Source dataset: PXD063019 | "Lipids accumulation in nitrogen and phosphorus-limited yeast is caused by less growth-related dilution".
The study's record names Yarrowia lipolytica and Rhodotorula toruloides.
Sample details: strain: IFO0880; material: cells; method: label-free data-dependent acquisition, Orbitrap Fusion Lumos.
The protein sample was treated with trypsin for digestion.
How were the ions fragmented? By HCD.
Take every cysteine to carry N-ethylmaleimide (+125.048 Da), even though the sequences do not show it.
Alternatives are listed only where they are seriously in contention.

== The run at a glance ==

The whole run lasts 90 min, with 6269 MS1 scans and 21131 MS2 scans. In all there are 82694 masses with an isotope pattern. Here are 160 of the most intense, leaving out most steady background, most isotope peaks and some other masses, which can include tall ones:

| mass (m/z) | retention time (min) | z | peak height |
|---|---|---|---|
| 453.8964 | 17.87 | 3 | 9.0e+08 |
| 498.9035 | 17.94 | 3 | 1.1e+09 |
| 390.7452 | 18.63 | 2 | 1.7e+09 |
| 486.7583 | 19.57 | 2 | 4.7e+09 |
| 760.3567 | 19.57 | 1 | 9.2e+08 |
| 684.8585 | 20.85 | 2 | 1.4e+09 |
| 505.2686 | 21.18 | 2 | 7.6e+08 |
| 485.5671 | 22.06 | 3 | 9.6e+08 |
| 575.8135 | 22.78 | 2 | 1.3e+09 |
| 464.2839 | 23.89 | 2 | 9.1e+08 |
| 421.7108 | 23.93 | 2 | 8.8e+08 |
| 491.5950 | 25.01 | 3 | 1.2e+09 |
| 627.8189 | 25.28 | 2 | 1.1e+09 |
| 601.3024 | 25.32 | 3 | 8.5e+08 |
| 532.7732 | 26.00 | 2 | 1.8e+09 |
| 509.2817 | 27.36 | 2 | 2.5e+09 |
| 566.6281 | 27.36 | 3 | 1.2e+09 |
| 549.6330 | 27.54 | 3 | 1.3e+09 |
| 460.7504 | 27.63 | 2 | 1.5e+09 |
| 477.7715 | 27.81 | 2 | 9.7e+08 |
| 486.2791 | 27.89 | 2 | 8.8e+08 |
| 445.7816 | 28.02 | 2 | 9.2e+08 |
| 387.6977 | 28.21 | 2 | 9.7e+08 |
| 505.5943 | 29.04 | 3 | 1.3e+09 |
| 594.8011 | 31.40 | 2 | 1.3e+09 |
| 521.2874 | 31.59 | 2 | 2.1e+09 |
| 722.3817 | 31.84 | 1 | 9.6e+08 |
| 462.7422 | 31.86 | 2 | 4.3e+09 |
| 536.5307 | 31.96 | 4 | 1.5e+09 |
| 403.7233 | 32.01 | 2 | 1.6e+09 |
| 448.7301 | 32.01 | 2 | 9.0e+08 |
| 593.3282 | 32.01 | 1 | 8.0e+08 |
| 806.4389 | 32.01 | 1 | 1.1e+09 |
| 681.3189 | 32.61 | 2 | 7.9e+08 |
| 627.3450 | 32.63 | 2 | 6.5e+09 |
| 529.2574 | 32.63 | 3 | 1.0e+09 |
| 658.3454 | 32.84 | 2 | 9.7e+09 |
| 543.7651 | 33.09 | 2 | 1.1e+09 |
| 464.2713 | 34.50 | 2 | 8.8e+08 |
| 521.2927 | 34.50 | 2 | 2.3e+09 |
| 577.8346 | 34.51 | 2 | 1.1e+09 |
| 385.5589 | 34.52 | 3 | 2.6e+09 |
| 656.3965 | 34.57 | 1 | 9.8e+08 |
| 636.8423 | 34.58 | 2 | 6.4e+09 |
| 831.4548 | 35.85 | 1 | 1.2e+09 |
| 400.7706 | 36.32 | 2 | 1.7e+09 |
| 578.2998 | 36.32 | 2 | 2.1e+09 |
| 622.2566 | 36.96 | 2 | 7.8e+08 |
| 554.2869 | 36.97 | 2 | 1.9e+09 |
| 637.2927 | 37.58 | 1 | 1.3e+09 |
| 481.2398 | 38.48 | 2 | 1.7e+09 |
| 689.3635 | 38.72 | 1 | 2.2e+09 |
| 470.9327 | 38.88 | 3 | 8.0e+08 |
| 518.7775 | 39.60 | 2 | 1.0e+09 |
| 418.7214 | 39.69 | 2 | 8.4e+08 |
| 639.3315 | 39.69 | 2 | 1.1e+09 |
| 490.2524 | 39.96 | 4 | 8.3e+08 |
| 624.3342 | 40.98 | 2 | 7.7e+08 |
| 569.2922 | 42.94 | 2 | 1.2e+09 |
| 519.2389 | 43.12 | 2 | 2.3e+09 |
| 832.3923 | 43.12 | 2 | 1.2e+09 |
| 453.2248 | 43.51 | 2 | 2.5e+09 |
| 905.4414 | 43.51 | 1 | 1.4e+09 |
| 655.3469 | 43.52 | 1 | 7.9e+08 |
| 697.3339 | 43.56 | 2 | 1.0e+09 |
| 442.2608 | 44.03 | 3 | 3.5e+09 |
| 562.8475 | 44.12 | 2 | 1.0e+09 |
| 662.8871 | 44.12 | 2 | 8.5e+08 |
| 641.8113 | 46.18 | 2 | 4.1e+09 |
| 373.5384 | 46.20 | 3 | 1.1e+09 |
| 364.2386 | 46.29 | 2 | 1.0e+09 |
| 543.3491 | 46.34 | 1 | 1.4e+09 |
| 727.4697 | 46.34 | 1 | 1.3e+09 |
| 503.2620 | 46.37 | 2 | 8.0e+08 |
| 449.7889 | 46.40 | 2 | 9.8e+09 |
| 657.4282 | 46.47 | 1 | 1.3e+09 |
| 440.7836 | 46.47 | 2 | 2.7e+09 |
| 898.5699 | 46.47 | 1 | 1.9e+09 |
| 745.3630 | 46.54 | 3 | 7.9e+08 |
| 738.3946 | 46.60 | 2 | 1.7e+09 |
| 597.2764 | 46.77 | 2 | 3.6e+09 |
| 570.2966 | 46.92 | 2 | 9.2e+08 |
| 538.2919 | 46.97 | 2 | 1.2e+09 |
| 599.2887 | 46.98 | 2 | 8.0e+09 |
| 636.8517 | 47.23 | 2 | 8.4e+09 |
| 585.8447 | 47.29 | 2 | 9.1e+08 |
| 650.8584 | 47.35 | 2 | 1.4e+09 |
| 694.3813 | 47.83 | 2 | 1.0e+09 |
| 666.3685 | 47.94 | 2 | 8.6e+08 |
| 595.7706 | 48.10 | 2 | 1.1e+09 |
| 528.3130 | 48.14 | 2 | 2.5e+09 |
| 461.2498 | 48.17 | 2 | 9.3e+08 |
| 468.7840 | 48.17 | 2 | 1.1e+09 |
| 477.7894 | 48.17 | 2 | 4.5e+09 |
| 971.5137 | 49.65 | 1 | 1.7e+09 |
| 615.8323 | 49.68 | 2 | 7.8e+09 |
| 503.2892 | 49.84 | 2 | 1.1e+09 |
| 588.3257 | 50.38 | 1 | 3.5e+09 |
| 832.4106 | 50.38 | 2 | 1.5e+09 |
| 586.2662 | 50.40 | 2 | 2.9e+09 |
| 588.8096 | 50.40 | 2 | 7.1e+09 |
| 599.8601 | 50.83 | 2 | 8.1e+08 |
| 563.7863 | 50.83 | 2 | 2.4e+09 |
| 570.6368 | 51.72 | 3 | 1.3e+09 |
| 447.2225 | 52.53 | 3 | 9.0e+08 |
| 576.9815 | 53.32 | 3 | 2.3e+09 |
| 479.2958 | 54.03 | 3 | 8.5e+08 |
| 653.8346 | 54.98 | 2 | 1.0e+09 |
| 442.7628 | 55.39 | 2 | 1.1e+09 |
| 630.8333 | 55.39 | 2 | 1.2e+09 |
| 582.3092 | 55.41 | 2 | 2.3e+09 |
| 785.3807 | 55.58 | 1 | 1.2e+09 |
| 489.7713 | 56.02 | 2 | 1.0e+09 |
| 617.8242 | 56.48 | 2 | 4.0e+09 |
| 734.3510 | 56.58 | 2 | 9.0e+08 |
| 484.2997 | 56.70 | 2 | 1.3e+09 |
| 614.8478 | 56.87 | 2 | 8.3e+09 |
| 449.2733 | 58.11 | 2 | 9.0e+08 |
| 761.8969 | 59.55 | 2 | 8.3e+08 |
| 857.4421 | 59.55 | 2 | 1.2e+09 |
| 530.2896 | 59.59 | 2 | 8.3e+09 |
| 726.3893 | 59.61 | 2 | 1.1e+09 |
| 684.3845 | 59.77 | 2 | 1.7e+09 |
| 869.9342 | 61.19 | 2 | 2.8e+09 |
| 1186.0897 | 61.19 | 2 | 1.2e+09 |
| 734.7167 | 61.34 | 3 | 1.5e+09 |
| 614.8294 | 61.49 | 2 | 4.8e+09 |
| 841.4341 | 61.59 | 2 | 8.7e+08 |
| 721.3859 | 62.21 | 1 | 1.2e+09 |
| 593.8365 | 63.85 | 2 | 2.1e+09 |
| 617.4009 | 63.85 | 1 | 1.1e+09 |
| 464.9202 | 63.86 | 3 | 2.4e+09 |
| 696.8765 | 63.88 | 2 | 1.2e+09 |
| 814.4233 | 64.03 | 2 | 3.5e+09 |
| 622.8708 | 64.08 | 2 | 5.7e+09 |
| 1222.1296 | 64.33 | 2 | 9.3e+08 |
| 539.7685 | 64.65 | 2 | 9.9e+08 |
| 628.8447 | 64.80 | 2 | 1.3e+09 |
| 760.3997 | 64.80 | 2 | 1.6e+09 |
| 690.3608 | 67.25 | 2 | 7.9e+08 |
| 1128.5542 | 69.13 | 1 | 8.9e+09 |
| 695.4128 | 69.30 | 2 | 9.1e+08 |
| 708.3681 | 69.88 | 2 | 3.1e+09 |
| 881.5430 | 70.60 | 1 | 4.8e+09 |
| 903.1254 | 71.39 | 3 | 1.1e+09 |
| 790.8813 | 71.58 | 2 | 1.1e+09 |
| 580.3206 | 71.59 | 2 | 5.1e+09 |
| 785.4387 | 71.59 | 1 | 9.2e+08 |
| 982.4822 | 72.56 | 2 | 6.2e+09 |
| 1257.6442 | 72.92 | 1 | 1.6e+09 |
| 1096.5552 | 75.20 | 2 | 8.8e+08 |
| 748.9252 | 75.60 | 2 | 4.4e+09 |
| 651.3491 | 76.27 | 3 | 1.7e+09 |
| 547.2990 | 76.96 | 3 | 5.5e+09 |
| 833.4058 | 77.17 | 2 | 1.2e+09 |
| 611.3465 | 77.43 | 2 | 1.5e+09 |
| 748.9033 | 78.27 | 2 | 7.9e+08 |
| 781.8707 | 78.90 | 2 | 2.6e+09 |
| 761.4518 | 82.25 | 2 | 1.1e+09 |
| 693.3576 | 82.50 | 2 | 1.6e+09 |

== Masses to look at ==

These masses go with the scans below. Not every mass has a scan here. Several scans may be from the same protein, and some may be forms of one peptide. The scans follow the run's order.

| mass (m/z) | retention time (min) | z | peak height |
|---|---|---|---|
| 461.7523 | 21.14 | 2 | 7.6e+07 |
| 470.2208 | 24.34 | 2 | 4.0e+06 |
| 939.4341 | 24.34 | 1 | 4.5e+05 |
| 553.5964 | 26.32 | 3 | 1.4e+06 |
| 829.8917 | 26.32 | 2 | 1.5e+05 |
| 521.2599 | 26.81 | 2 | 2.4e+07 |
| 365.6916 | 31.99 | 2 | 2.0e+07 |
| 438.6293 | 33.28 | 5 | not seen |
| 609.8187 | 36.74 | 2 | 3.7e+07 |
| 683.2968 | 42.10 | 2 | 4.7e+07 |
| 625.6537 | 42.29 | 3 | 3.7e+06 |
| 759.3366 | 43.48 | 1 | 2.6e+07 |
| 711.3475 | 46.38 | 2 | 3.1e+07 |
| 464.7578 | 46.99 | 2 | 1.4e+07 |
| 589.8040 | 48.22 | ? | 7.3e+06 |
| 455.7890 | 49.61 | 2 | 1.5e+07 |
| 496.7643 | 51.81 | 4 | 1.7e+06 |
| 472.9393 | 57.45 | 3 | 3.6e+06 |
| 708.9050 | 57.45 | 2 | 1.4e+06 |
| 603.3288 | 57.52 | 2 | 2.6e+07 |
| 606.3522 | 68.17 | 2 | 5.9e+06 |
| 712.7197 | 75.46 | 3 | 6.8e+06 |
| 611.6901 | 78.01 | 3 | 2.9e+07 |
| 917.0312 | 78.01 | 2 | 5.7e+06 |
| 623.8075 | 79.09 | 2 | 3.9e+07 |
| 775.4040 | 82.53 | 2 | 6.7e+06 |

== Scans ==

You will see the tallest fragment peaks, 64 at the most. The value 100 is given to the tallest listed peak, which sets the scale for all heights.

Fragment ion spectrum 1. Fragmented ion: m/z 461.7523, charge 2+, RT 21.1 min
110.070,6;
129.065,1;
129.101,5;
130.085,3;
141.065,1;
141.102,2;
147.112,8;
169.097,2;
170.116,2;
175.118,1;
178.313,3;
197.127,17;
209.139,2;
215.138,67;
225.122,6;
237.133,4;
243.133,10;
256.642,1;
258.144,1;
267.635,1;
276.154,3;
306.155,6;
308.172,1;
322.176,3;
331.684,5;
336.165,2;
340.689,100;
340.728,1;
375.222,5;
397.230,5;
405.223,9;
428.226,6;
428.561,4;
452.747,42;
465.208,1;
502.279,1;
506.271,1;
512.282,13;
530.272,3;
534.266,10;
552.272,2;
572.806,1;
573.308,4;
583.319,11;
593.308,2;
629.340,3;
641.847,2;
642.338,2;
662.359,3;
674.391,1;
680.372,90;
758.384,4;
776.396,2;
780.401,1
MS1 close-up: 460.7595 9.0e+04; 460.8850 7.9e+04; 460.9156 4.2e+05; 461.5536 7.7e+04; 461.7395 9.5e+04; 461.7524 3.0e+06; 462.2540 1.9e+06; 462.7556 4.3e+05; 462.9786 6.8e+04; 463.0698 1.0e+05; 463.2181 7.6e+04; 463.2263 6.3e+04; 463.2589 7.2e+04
Marked peaks: nothing assigned
Hits: no reliable match

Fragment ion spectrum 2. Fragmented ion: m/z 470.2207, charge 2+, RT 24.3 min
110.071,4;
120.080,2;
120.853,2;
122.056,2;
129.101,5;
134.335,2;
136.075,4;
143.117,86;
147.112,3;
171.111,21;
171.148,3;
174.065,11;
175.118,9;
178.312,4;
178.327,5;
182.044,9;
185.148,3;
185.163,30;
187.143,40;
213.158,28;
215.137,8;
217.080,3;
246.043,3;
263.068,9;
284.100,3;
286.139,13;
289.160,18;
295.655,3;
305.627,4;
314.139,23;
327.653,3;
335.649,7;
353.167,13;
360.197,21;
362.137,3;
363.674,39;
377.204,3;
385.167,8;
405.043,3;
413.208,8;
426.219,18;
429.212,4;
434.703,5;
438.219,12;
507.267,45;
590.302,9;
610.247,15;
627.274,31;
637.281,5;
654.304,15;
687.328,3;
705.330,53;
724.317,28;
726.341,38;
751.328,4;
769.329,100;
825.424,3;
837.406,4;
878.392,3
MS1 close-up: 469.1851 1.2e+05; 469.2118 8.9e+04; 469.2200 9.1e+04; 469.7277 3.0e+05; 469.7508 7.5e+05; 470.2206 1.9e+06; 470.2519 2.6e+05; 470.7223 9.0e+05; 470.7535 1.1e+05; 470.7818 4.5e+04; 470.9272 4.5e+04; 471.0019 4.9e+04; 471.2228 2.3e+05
Marked peaks:
ion	m/z
y1	175.118
y2	289.160
y3	360.197
y4	507.267
y5	654.304
y5++	327.653
y6	769.329
y6++	385.167
y7++	434.703
b2	171.111
b3	286.139
y5-CH4SO	590.302
y5-NH3	637.281
y5-CH4SO++	295.655
y6-CH4SO	705.330
y6-H2O	751.328
y6-CH4SO++	353.167
a2	143.117
precursor-CH4SO++	438.219
DM[Oxidation] internal	263.068
VDM[Oxidation] internal	362.137
imm(F)	120.080
Hits:
1) AVDM[Oxidation]FANR | confident
Source protein: Uncharacterized protein (FGENESH: predicted gene_10.91, A0A0K3CKD2)

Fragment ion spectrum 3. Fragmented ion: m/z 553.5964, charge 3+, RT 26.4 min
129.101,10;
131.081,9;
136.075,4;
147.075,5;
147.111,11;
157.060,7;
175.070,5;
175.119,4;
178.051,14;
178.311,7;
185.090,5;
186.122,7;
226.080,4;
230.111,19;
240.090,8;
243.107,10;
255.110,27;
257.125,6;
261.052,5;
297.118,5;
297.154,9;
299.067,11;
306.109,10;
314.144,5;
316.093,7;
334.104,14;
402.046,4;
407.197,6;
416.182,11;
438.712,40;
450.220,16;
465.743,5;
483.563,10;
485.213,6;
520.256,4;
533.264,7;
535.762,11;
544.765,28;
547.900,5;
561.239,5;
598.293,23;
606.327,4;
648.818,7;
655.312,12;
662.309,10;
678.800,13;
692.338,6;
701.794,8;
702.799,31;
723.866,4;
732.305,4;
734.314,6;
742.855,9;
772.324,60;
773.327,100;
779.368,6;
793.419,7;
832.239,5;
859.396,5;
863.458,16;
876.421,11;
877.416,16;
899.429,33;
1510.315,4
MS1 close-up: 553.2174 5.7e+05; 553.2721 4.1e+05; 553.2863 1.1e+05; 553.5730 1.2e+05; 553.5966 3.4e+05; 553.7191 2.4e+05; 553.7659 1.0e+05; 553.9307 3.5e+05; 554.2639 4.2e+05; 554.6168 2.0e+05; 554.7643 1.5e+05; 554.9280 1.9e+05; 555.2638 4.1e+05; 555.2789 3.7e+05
Marked peaks:
ion	m/z
y1	147.111
y5	598.293
y6	655.312
y8	899.429
y8++	450.220
y12++	648.818
y13++	692.338
y14++	742.855
b2	175.070
b6	561.239
y1-H2O	129.101
b2-H2O	157.060
a2	147.075
Hits:
1) SSTSTPAQPFGANEHK | probable
Source protein: WD repeat-containing protein (FGENESH: predicted gene_11.276, A0A0K3CJR7)

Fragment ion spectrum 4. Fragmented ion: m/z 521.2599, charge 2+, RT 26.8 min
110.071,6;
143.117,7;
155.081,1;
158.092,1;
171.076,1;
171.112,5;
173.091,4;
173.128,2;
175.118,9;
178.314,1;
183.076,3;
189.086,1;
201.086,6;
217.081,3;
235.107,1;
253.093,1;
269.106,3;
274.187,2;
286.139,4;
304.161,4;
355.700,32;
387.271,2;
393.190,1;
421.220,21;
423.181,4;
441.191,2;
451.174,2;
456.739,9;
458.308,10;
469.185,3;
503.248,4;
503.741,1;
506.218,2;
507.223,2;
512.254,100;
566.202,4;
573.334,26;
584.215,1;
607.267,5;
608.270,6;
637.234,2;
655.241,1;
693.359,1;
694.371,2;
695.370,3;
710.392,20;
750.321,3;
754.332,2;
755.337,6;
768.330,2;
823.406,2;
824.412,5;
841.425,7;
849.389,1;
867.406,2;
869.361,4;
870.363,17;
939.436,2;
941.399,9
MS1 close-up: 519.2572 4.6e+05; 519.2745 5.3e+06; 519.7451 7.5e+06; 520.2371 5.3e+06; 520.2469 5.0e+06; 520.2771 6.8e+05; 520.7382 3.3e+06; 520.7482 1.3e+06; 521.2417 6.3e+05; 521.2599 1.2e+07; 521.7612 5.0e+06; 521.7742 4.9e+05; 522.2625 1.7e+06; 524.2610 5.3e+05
Marked peaks:
ion	m/z
y1	175.118
y2	274.187
y3	387.271
y4	458.308
y5	573.334
y6	710.392
y6++	355.700
y7	841.425
y7++	421.220
y8++	456.739
b2	201.086
b4	469.185
b5	584.215
b7	768.330
b8	867.406
y1-NH3	158.092
y6-NH3	693.359
y7-NH3	824.412
b2-H2O	183.076
b4-H2O	451.174
b5-H2O	566.202
b6-H2O	637.234
b7-H2O	750.321
b8-H2O	849.389
a2	173.091
a4	441.191
precursor-H2O++	512.254
HD internal	253.093
MH internal	269.106
imm(H)	110.071
Hits:
1) EAMHDALVR | confident
Source protein: P-loop containing nucleoside triphosphate hydrolase protein (AAT19DRAFT_12209, A0A2T0AFJ9)

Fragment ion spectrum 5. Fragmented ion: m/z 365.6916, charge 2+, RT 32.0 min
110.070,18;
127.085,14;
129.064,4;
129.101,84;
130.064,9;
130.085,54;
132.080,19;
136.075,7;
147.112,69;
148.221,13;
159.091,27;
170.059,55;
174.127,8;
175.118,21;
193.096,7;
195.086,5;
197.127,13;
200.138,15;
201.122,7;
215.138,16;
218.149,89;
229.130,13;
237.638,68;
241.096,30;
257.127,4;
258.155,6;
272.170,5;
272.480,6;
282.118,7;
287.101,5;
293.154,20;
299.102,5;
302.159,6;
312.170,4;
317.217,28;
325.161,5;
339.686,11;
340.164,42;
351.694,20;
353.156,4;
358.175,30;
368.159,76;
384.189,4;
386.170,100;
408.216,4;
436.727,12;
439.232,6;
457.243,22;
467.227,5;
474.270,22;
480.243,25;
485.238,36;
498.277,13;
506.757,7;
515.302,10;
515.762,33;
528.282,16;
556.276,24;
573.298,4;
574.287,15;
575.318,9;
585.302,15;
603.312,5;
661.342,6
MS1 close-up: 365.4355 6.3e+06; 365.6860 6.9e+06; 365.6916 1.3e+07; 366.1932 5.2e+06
Marked peaks: nothing assigned
Hits: unidentified

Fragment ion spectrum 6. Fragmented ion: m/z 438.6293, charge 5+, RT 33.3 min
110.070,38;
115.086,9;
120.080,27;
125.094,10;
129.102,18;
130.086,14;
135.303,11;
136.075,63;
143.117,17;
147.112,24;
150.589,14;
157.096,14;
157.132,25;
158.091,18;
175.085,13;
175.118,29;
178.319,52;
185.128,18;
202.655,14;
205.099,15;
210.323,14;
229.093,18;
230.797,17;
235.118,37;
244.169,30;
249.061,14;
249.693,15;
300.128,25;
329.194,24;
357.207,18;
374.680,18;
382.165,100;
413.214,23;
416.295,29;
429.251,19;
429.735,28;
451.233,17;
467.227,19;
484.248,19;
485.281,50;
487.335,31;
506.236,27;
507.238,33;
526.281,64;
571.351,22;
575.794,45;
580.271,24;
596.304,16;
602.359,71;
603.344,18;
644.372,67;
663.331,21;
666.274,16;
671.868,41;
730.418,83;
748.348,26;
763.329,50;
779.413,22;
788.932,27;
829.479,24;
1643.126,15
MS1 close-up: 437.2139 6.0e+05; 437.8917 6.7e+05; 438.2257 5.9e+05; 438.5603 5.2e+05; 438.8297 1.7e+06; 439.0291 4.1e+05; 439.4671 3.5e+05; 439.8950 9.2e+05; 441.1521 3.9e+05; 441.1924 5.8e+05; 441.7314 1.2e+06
Marked peaks:
ion	m/z
y1	147.112
y3	416.295
y4	487.335
y4++	244.169
y5	602.359
y6	730.418
y7	829.479
y10++	603.344
y11++	671.868
y13++	788.932
y13+++	526.281
b2	185.128
b4	413.214
b5	484.248
y1-H2O	129.102
y1-NH3	130.086
y6-NH3++	357.207
b5-NH3	467.227
a2	157.132
ANN internal	300.128
PHHFTQ internal	748.348
imm(H)	110.070
imm(F)	120.080
Hits:
1) LANNAEPHHFTQVQDAIRK | confident
Source protein: Uncharacterized protein (FGENESH: predicted gene_10.91, A0A0K3CKD2)

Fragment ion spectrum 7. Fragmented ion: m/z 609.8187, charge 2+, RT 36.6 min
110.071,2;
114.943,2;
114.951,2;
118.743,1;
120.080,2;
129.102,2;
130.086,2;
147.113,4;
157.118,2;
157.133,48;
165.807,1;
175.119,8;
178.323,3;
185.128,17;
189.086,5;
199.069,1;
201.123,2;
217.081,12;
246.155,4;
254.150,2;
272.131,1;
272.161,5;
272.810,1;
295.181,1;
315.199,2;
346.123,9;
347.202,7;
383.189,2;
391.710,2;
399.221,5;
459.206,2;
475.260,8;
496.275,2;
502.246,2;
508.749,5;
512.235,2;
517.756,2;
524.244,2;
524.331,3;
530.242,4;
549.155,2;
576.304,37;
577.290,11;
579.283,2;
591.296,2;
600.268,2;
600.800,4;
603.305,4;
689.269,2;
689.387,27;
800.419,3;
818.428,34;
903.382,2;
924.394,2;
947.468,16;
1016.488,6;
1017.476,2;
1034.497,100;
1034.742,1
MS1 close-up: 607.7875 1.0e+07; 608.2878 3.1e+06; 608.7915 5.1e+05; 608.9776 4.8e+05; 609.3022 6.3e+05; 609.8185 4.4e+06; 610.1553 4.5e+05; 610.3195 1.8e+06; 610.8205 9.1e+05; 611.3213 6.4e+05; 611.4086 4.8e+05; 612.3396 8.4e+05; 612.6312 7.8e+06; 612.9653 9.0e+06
Marked peaks:
ion	m/z
y1	175.119
y2	246.155
y3	347.202
y4	475.260
y5	576.304
y6	689.387
y7	818.428
y8	947.468
y9	1034.497
y9++	517.756
b2	185.128
b3	272.161
b5	530.242
y7-H2O	800.419
y9-H2O	1016.488
y9-NH3	1017.476
y9-H2O++	508.749
b3-H2O	254.150
b4-H2O	383.189
b5-H2O	512.235
a2	157.133
a5	502.246
precursor-H2O++	600.800
SE-CO internal	189.086
SE-H2O internal	199.069
IS internal	201.123
SE internal	217.081
SEE internal	346.123
ISEE internal	459.206
Hits:
1) AISEELTQTAR | confident
Source protein: BY PROTMAP: gi|472583989|gb|EMS21605.1| 5'-Nucleotidase/apyrase family protein [Rhodosporidium toruloides NP11] gi|647400370|emb|CDR45765.1| RHTO0S11e04478g1_1 [Rhodosporidium toruloides] (FGENESH: predicted gene_3.172, A0A0K3CBF2)

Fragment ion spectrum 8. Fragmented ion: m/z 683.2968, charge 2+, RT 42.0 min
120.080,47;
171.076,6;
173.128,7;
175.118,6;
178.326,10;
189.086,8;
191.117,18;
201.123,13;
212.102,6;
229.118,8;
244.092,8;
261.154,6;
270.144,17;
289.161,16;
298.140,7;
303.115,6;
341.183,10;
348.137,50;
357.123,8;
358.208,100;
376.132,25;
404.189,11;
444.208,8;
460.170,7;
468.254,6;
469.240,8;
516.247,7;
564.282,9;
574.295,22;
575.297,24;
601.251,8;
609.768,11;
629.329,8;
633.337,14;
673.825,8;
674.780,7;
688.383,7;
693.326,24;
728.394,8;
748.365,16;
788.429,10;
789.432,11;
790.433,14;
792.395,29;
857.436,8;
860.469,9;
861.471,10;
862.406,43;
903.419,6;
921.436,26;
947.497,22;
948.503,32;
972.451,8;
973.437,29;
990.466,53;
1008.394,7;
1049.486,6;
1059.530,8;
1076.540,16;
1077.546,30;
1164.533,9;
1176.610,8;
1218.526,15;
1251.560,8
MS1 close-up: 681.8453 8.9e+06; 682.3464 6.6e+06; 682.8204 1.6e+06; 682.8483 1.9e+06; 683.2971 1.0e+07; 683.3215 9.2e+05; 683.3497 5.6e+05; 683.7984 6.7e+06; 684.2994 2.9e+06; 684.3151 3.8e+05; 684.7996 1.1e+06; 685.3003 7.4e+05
Marked peaks:
ion	m/z
y2	261.154
y3	358.208
y5	633.337
y6	748.365
y7	862.406
y8	990.466
y9	1218.526
y9++	609.768
b2	376.132
b7	1008.394
y3-NH3	341.183
y4-H2O	468.254
y4-NH3	469.240
y8-H2O	972.451
y8-NH3	973.437
y9-NH3++	601.251
a2	348.137
precursor-NH3++	674.780
PN internal	212.102
CQ internal	357.123
imm(F)	120.080
Hits:
1) FCQNDFQPNK | confident
Source protein: Protein-S-isoprenylcysteine O-methyltransferase (FGENESH: predicted gene_2.309, A0A0K3C6K4)
Probably mixed in: LSDQEVEEM[Oxidation]IR, charge 2, m/z 682.82; its peaks: y1 175.118, b2 201.123, b4 444.208, y4 564.282, y5 693.326, y6 792.395, y7 921.436, y10 1251.560

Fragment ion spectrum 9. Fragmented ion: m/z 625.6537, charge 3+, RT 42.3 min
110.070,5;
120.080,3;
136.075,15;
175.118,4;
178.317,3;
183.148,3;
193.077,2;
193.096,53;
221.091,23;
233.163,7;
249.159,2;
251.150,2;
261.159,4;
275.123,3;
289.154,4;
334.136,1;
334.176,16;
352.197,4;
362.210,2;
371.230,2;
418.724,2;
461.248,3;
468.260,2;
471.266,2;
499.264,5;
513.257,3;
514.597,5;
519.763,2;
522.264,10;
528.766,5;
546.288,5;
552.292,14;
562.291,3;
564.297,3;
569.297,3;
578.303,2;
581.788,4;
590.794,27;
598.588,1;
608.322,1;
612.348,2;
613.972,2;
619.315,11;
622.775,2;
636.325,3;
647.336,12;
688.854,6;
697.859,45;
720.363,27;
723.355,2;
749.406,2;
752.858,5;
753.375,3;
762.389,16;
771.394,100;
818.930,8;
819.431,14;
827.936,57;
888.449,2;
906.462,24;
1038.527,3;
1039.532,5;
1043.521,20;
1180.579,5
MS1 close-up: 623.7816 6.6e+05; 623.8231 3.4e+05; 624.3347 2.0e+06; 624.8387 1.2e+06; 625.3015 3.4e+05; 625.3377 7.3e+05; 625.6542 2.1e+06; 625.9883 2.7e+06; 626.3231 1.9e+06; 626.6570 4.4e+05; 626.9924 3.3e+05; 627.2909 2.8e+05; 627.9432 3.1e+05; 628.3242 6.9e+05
Marked peaks:
ion	m/z
y1	175.118
y4	461.248
y5	562.291
y6	619.315
y7	720.363
y8	819.431
y9	906.462
y10	1043.521
y10++	522.264
y11	1180.579
y11++	590.794
y12++	647.336
y13++	697.859
y14++	771.394
y14+++	514.597
y15++	827.936
y15+++	552.292
b2	221.091
b3	334.176
b9++	528.766
b10++	578.303
y9-H2O	888.449
y10-H2O++	513.257
y11-H2O++	581.788
y13-H2O++	688.854
y14-H2O++	762.389
y15-H2O++	818.930
b9-H2O++	519.763
b10-H2O++	569.297
a2	193.096
LF-CO internal	233.163
IH internal	251.150
LF internal	261.159
HH internal	275.123
TIH internal	352.197
LFT internal	362.210
FTIH internal	499.264
imm(H)	110.070
imm(F)	120.080
imm(Y)	136.075
Hits:
1) GYLFTIHHSVTGTNTAR | confident
Source protein: Proteophosphoglycan ppg4 (FGENESH: predicted gene_18.64, A0A0K3CS38)

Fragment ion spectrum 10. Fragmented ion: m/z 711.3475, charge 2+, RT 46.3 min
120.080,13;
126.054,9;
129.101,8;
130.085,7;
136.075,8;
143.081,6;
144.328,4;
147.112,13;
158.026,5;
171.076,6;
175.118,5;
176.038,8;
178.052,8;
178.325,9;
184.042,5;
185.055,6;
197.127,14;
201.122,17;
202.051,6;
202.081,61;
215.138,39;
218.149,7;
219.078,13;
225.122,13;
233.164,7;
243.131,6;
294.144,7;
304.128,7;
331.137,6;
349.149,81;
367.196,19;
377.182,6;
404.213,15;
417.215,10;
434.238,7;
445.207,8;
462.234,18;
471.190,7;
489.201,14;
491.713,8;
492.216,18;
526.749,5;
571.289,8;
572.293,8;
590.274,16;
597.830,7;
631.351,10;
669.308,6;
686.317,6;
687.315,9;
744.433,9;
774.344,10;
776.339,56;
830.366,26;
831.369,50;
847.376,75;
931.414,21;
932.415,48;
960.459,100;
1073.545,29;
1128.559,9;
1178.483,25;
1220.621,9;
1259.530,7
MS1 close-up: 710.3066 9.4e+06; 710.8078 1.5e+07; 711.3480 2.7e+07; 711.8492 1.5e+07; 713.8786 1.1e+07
Marked peaks:
ion	m/z
y1	147.112
y2	218.149
y4	404.213
y6	590.274
y8	776.339
y9	847.376
y10	960.459
y11	1073.545
y12	1220.621
b2	202.081
b3	349.149
b4	462.234
y1-H2O	129.101
y1-NH3	130.085
y2-NH3	201.122
b2-NH3	185.055
b3-H2O	331.137
b4-NH3	445.207
a4	434.238
imm(F)	120.080
Hits:
1) SNFIIAGEGEGEAK | confident
Source protein: Tyrosine--tRNA ligase (FGENESH: predicted gene_3.341, A0A0K3C8H5)

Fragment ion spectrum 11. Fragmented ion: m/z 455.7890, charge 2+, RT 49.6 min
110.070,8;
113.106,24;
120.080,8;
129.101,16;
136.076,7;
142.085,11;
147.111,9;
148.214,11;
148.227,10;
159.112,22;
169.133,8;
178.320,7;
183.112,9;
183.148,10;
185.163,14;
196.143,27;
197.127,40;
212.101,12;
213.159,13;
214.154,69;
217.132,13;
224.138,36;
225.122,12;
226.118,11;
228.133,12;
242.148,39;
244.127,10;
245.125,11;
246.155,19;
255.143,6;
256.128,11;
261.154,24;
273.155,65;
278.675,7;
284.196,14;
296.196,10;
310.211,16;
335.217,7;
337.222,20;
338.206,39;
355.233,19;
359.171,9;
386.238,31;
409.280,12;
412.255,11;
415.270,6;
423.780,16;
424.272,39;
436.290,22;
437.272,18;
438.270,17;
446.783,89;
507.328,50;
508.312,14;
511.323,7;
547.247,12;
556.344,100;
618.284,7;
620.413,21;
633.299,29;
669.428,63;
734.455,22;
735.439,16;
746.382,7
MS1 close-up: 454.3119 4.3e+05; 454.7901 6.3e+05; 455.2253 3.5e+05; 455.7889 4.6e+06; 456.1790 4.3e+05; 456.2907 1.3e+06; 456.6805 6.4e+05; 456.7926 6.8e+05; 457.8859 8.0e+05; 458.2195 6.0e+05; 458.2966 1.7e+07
Marked peaks: nothing assigned
Hits: no confident match

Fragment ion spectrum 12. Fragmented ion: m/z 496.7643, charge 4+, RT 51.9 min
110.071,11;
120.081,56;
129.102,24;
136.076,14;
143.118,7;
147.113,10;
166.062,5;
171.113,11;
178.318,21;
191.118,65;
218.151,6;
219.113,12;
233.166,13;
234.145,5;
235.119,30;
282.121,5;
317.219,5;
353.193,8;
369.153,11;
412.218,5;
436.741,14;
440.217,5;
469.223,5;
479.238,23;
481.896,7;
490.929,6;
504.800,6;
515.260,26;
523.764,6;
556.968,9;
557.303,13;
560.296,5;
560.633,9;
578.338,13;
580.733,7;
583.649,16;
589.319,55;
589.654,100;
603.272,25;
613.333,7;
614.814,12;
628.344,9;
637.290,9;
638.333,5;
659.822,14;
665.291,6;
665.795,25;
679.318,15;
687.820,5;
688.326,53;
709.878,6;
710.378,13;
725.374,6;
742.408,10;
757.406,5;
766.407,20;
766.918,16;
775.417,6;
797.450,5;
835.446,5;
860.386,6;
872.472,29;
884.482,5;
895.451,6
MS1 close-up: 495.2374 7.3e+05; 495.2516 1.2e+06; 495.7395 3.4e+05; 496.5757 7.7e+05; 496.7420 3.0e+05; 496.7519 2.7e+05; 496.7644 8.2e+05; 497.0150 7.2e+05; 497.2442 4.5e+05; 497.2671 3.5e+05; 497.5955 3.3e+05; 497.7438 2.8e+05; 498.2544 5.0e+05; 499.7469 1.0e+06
Marked peaks:
ion	m/z
y1	147.113
y2	218.151
y3	317.219
y7	775.417
y8	872.472
y8++	436.741
y13++	709.878
y14++	766.407
y15+++	556.968
y16+++	589.319
y17+++	638.333
b2	219.113
y1-H2O	129.102
y7-H2O	757.406
a2	191.118
imm(H)	110.071
imm(F)	120.081
y15+++ M+1	557.303
y16+++ M+1	589.654
Hits:
1) AFPHLTTSEKPTLEDVAK | confident
Source protein: NAD-dependent protein deacetylase (AAT19DRAFT_11475, A0A2S9ZWY8)

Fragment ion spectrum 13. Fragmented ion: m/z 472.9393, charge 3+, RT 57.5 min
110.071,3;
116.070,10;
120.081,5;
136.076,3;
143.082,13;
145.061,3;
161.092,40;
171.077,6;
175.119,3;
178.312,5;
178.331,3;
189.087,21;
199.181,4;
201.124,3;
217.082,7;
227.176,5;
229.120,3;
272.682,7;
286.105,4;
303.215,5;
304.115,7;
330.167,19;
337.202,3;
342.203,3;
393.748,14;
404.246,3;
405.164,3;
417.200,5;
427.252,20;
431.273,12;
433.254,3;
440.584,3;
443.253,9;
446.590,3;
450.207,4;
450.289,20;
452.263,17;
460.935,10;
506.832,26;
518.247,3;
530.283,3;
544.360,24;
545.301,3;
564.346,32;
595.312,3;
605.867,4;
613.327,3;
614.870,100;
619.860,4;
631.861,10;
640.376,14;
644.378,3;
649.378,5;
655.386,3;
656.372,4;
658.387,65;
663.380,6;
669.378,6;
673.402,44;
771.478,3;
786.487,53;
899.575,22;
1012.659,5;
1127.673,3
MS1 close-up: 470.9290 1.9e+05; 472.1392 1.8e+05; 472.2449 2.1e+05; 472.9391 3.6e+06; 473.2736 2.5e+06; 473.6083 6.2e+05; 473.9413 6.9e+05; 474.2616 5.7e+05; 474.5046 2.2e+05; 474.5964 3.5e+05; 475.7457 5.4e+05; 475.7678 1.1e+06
Marked peaks:
ion	m/z
y2	303.215
y3	431.273
y4	544.360
y4++	272.682
y5	673.402
y5++	337.202
y6	786.487
y6++	393.748
y7	899.575
y7++	450.289
y8	1012.659
y8++	506.832
y9	1127.673
y9++	564.346
y10++	614.870
y11++	658.387
b2	189.087
b4	405.164
b5	518.247
y5-H2O	655.386
y5-NH3	656.372
y10-H2O++	605.867
y11-H2O++	649.378
b2-H2O	171.077
b6-H2O	613.327
a2	161.092
LL-CO internal	199.181
DL-CO internal	201.124
TD internal	217.082
LL internal	227.176
DL internal	229.120
STD-H2O internal	286.105
STD internal	304.115
TDL internal	330.167
DLL internal	342.203
STDL internal	417.200
TDLL internal	443.253
Hits:
1) TSTDLLLEIQRK | confident
Source protein: P-loop containing nucleoside triphosphate hydrolase protein (AAT19DRAFT_12209, A0A2T0AFJ9)

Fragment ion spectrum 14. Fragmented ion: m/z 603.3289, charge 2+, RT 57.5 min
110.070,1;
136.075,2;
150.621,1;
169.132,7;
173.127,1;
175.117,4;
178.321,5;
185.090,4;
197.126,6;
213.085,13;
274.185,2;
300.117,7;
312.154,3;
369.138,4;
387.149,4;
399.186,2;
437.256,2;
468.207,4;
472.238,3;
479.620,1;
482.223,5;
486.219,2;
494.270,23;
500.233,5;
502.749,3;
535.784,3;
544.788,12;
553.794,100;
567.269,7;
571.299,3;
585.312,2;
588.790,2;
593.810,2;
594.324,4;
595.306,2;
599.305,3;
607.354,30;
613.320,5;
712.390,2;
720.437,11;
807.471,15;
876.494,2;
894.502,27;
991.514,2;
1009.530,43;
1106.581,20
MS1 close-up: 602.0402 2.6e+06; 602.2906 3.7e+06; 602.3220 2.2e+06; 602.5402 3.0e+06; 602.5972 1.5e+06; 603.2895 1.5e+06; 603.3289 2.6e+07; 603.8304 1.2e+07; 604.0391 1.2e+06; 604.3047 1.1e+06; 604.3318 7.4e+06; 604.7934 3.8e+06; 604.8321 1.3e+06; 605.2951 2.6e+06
Marked peaks:
ion	m/z
y1	175.117
y2	274.185
y3	437.256
y4	494.270
y5	607.354
y6	720.437
y7	807.471
y8	894.502
y9	1009.530
y10	1106.581
y10++	553.794
b2	197.126
b3	312.154
b4	399.186
b5	486.219
b6	599.305
b7	712.390
y8-H2O	876.494
y9-H2O	991.514
y10-H2O++	544.788
b5-H2O	468.207
a2	169.132
precursor-H2O++	594.324
PD-CO internal	185.090
PD internal	213.085
PDS internal	300.117
PDSS internal	387.149
PDSSI internal	500.233
PDSSII internal	613.320
imm(Y)	136.075
Hits:
1) VPDSSIIGYVR | confident
Source protein: FGENESH: predicted gene_12.300 protein (FGENESH: predicted gene_12.300, A0A0K3CKW6)

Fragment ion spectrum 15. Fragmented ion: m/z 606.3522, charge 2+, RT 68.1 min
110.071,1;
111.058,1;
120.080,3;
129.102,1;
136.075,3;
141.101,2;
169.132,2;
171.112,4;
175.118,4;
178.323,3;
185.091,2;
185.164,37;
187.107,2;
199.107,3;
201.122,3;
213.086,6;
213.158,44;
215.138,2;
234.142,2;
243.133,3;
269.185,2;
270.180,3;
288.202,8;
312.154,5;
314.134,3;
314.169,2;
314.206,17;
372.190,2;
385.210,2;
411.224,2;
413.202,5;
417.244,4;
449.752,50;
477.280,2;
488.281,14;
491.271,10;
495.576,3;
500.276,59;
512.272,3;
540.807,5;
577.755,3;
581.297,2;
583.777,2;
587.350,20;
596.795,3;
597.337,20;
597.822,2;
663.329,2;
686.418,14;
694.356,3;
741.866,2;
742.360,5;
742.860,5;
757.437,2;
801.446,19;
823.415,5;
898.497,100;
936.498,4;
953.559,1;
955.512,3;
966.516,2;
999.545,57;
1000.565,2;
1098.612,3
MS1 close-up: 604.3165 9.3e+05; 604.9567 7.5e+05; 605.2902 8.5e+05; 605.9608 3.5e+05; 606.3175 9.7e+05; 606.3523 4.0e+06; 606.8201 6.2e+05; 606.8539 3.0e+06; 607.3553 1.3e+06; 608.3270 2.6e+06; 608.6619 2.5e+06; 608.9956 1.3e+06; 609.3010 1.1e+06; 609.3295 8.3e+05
Marked peaks:
ion	m/z
y1	175.118
y2	288.202
y3	417.244
y4	488.281
y5	587.350
y6	686.418
y7	801.446
y8	898.497
y8++	449.752
y9	999.545
y9++	500.276
y10	1098.612
b2	213.158
b3	314.206
y9-H2O++	491.271
y10-H2O++	540.807
a2	185.164
VA internal	171.112
PD-CO internal	185.091
TP internal	199.107
VT internal	201.122
PD internal	213.086
EL-CO internal	215.138
EL internal	243.133
VVA internal	270.180
PDV internal	312.154
TPD internal	314.134
DVV internal	314.169
DVVA internal	385.210
PDVV internal	411.224
VTPD internal	413.202
Hits:
1) LVTPDVVAELR | confident
Source protein: 20S-pre-rRNA D-site endonuclease NOB1 (AAT19DRAFT_13895, A0A2T0AA39)

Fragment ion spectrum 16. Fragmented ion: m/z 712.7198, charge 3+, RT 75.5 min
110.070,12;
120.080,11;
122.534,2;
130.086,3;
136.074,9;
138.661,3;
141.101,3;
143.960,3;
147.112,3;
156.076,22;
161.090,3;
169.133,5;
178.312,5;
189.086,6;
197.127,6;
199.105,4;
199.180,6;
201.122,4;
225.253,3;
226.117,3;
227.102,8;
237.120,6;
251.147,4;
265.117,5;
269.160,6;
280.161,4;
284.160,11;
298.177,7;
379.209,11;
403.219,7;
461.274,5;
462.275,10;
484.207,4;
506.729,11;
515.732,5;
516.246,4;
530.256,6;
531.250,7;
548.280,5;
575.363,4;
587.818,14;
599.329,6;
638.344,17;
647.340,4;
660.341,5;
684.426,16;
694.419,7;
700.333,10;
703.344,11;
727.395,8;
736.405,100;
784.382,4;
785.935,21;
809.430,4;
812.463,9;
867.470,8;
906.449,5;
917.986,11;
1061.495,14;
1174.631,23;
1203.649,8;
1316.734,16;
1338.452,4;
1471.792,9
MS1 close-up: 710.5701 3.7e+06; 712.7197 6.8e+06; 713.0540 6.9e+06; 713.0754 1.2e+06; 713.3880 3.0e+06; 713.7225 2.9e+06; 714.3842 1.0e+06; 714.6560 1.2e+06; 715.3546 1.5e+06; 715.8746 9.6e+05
Marked peaks:
ion	m/z
y1	156.076
y2	269.160
y7	812.463
y10	1174.631
y10++	587.818
y11++	638.344
y13	1471.792
y13++	736.405
y14++	785.935
y15++	867.470
y16++	917.986
b2	189.086
b4	403.219
y2-H2O	251.147
y13-H2O++	727.395
b3-H2O	284.160
b6-H2O	647.340
a2	161.090
VP-CO internal	169.133
VP internal	197.127
TP internal	199.105
SI internal	201.122
PQ internal	226.117
TY-CO internal	237.120
TY internal	265.117
PVT-H2O internal	280.161
PVT internal	298.177
PVTPQH internal	660.341
imm(H)	110.070
imm(Y)	136.074
Hits:
1) TSITYVPVTPQHPLGYILH | confident
Source protein: 20S-pre-rRNA D-site endonuclease NOB1 (AAT19DRAFT_13895, A0A2T0AA39)

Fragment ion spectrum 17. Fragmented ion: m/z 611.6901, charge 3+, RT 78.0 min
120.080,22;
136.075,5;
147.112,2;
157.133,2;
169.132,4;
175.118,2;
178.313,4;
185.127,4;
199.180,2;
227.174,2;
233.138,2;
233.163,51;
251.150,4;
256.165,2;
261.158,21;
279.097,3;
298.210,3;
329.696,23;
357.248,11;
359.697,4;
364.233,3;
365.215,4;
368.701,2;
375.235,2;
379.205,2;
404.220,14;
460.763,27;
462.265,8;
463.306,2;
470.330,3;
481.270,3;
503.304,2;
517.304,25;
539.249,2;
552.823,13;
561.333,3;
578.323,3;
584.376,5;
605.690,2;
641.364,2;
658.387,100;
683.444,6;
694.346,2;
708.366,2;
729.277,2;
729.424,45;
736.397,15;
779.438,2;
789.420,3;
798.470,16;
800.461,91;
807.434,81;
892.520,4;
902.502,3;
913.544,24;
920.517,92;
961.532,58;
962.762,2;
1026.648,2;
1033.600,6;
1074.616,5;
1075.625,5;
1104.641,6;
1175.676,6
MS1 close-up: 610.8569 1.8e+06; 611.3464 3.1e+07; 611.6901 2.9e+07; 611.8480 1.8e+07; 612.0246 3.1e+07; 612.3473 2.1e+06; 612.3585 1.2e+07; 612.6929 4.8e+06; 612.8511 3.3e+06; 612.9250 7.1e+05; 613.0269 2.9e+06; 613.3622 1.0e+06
Marked peaks:
ion	m/z
y1	175.118
y3	375.235
y4	462.265
y5	561.333
y6	658.387
y6++	329.696
y7	729.424
y7++	365.215
y8	800.461
y9	913.544
b2	251.150
b3	364.233
b4	463.306
b5	578.323
b7	736.397
b7++	368.701
b8	807.434
b8++	404.220
b9	920.517
b9++	460.763
b10	1033.600
b10++	517.304
b11	1104.641
b11++	552.823
b12	1175.676
y6-NH3	641.364
b2-H2O	233.138
b7-H2O++	359.697
b8-H2O	789.420
b9-H2O	902.502
a8	779.438
a9	892.520
precursor-H2O+++	605.690
AL-CO internal	157.133
AL internal	185.127
LI-CO internal	199.180
LI internal	227.174
IAA internal	256.165
ALI internal	298.210
Hits:
1) HLIVDTGALIAAPVSSLR | confident
Source protein: 20S-pre-rRNA D-site endonuclease NOB1 (AAT19DRAFT_13895, A0A2T0AA39)
Probably mixed in: FLYDVNLPIK, charge 2, m/z 611.35; its peaks: y1 147.112, b2 261.158, y3 357.248, y4 470.330, b4 539.249, y5 584.376, y6 683.444, y7 798.470, y8 961.532, y9 1074.616

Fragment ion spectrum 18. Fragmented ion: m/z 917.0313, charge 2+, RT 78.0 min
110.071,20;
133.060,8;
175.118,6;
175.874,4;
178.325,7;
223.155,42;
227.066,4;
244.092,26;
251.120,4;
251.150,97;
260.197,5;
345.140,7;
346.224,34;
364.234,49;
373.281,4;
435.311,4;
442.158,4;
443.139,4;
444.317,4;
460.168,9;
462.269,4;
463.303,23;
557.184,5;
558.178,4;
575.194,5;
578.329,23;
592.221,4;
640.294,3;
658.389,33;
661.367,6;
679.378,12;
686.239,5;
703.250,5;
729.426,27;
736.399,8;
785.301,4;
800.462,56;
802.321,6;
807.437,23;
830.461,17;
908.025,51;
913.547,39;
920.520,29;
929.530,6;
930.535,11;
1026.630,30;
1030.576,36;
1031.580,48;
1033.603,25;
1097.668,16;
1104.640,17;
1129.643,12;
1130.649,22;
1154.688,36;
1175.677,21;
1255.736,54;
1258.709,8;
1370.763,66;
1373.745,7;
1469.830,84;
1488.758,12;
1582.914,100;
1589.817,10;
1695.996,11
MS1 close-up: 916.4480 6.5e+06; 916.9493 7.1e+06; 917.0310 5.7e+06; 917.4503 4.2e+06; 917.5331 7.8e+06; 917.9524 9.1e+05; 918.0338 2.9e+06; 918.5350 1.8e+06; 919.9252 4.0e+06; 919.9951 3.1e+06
The same neutral mass as scan 17, at another charge and at about the same time. The peaks in common include scan 17's b11, b12, y1, y4, y6, y7, y8 and y9.
Marked peaks:
ion	m/z
y1	175.118
y4	462.269
y6	658.389
y7	729.426
y8	800.462
y9	913.547
y10	1026.630
y11	1097.668
y12	1154.688
y13	1255.736
y14	1370.763
y15	1469.830
y16	1582.914
y17	1695.996
b2	251.150
b3	364.234
b4	463.303
b5	578.329
b6	679.378
b7	736.399
b8	807.437
b9	920.520
b10	1033.603
b11	1104.640
b12	1175.677
b3-H2O	346.224
b6-H2O	661.367
a2	223.155
a4	435.311
precursor-H2O++	908.025
imm(H)	110.071
Hits:
1) HLIVDTGALIAAPVSSLR | confident
Source protein: 20S-pre-rRNA D-site endonuclease NOB1 (AAT19DRAFT_13895, A0A2T0AA39)
Probably mixed in: DQTDDQVTVDAAEAILK, charge 2, m/z 916.45; its peaks: b2 244.092, y2 260.197, b3 345.140, y3 373.281, y4 444.317, b4 460.168, b5 575.194, b6 703.250, b7 802.321, y8 830.461, y9 929.530, y10 1030.576, y11 1129.643

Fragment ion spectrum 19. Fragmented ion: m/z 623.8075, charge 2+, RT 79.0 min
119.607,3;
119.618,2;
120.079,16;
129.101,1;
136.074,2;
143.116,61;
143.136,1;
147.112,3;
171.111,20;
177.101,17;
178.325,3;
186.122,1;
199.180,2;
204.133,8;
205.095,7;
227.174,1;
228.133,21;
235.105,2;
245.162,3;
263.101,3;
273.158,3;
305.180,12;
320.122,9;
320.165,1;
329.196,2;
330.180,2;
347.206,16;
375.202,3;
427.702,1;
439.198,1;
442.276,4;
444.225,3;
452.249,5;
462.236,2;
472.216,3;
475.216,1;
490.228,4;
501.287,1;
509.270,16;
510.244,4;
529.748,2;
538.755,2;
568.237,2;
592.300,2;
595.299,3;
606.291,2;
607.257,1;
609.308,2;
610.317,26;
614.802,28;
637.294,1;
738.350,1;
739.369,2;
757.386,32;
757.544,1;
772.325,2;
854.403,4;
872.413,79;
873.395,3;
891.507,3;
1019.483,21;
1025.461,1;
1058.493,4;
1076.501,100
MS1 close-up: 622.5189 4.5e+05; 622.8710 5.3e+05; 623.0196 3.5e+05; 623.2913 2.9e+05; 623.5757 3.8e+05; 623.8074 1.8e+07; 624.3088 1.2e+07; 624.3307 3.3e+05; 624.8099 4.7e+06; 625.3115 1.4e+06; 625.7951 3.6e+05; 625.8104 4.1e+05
Marked peaks:
ion	m/z
y1	147.112
y2	204.133
y3	305.180
y4	452.249
y5	509.270
y6	610.317
y7	757.386
y8	872.413
y9	1019.483
y9++	510.244
y10	1076.501
y10++	538.755
y11++	595.299
b2	171.111
b3	228.133
b4	375.202
b5	490.228
b6	637.294
b7	738.350
y1-H2O	129.101
y2-H2O	186.122
y7-H2O	739.369
y8-H2O	854.403
y8-H2O++	427.702
y10-H2O	1058.493
y10-H2O++	529.748
b5-H2O	472.216
b10-H2O	1025.461
a2	143.116
a4	347.206
a5	462.236
precursor-H2O++	614.802
GF-CO internal	177.101
GF internal	205.095
FD-CO internal	235.105
FD internal	263.101
GFD internal	320.122
imm(F)	120.079
Hits:
1) GLGFDFTGFTGK | confident
Source protein: NAD-dependent protein deacetylase (AAT19DRAFT_11475, A0A2S9ZWY8)

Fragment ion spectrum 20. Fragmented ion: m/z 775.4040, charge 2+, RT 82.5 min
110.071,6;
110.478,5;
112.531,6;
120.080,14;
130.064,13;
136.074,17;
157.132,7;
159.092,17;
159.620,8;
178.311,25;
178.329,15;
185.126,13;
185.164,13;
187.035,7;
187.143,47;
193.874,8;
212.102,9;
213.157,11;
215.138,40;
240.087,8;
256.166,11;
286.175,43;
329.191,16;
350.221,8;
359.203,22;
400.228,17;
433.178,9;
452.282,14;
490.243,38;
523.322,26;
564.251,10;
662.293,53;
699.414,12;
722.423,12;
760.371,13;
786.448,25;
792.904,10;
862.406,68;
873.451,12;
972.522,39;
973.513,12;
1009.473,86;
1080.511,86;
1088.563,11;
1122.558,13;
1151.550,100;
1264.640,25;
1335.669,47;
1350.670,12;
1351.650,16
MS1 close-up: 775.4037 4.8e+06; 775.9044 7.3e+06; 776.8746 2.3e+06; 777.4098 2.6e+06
Marked peaks:
ion	m/z
y3	359.203
y4	490.243
y6	662.293
y8	862.406
y9	1009.473
y10	1080.511
y11	1151.550
y12	1264.640
y13	1335.669
b2	215.138
b3	286.175
b5-H2O	452.282
b6-H2O	523.322
a2	187.143
IA-CO internal	157.132
IA internal	185.126
ALA internal	256.166
imm(F)	120.080
Hits:
1) TIALAAFSLGDMPSR | confident
Source protein: BY PROTMAP: gi|472582658|gb|EMS20336.1| 3-methyl-2-oxobutanoate hydroxymethyltransferase [Rhodosporidium toruloides NP11] gi|647399021|emb|CDR43385.1| RHTO0S08e01156g1_1 [Rhodosporidium toruloides] (FGENESH: predicted gene_5.303, A0A0K3CEB1)

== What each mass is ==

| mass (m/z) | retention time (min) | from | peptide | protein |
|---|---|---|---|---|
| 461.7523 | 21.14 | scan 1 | unlabelled | - |
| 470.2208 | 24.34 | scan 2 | AVDM[Oxidation]FANR | Uncharacterized protein (A0A0K3CKD2) |
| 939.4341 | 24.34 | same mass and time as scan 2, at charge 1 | AVDM[Oxidation]FANR | Uncharacterized protein (A0A0K3CKD2) |
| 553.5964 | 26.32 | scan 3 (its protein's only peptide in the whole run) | SSTSTPAQPFGANEHK | WD repeat-containing protein (A0A0K3CJR7) (rests on one peptide) |
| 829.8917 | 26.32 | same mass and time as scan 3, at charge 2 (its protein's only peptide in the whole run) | SSTSTPAQPFGANEHK | WD repeat-containing protein (A0A0K3CJR7) (rests on one peptide) |
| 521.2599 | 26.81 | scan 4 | EAMHDALVR | P-loop containing nucleoside triphosphate hydrolase protein (A0A2T0AFJ9) |
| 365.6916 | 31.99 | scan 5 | unlabelled | - |
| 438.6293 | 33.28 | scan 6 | LANNAEPHHFTQVQDAIRK | Uncharacterized protein (A0A0K3CKD2) |
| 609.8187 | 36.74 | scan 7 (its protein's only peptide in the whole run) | AISEELTQTAR | BY PROTMAP: gi|472583989|gb|EMS21605.1| 5'-Nucleotidase/apyrase family protein [Rhodosporidium toruloides NP11] gi|647400370|emb|CDR45765.1| RHTO0S11e04478g1_1 [Rhodosporidium toruloides] (A0A0K3CBF2) (rests on one peptide) |
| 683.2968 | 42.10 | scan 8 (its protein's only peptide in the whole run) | FCQNDFQPNK | Protein-S-isoprenylcysteine O-methyltransferase (A0A0K3C6K4) (rests on one peptide) |
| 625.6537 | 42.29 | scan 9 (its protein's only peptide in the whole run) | GYLFTIHHSVTGTNTAR | Proteophosphoglycan ppg4 (A0A0K3CS38) (rests on one peptide) |
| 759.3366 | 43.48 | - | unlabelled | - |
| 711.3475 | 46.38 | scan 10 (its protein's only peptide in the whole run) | SNFIIAGEGEGEAK | Tyrosine--tRNA ligase (A0A0K3C8H5) (rests on one peptide) |
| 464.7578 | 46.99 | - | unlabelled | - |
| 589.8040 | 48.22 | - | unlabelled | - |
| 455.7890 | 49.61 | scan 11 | unlabelled | - |
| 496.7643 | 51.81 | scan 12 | AFPHLTTSEKPTLEDVAK | NAD-dependent protein deacetylase (A0A2S9ZWY8) |
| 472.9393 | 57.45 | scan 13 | TSTDLLLEIQRK | P-loop containing nucleoside triphosphate hydrolase protein (A0A2T0AFJ9) |
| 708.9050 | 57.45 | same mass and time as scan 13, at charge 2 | TSTDLLLEIQRK | P-loop containing nucleoside triphosphate hydrolase protein (A0A2T0AFJ9) |
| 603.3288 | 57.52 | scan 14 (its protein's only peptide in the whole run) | VPDSSIIGYVR | FGENESH: predicted gene_12.300 protein (A0A0K3CKW6) (rests on one peptide) |
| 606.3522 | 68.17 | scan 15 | LVTPDVVAELR | 20S-pre-rRNA D-site endonuclease NOB1 (A0A2T0AA39) |
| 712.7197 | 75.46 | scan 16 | TSITYVPVTPQHPLGYILH | 20S-pre-rRNA D-site endonuclease NOB1 (A0A2T0AA39) |
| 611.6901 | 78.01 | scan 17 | HLIVDTGALIAAPVSSLR | 20S-pre-rRNA D-site endonuclease NOB1 (A0A2T0AA39) |
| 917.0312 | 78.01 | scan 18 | HLIVDTGALIAAPVSSLR | 20S-pre-rRNA D-site endonuclease NOB1 (A0A2T0AA39) |
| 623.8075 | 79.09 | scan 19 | GLGFDFTGFTGK | NAD-dependent protein deacetylase (A0A2S9ZWY8) |
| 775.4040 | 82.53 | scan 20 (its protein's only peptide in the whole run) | TIALAAFSLGDMPSR | BY PROTMAP: gi|472582658|gb|EMS20336.1| 3-methyl-2-oxobutanoate hydroxymethyltransferase [Rhodosporidium toruloides NP11] gi|647399021|emb|CDR43385.1| RHTO0S08e01156g1_1 [Rhodosporidium toruloides] (A0A0K3CEB1) (rests on one peptide) |

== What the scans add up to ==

- Scans 2 and 6: 2 peptides of Uncharacterized protein (FGENESH: predicted gene_10.91, A0A0K3CKD2). These scans cover residues 123-141 and 171-178 of its 339 residues.
- Scans 4 and 13: 2 peptides of P-loop containing nucleoside triphosphate hydrolase protein (AAT19DRAFT_12209, A0A2T0AFJ9). These scans cover residues 443-451 and 457-468 of its 713 residues.
- Scans 12 and 19: 2 peptides of NAD-dependent protein deacetylase (AAT19DRAFT_11475, A0A2S9ZWY8). These scans cover residues 11-28 and 284-295 of its 416 residues.
- Scans 15, 16, 17 and 18: 3 peptides of 20S-pre-rRNA D-site endonuclease NOB1 (AAT19DRAFT_13895, A0A2T0AA39). These scans cover residues 18-35, 42-52 and 359-377 of its 505 residues.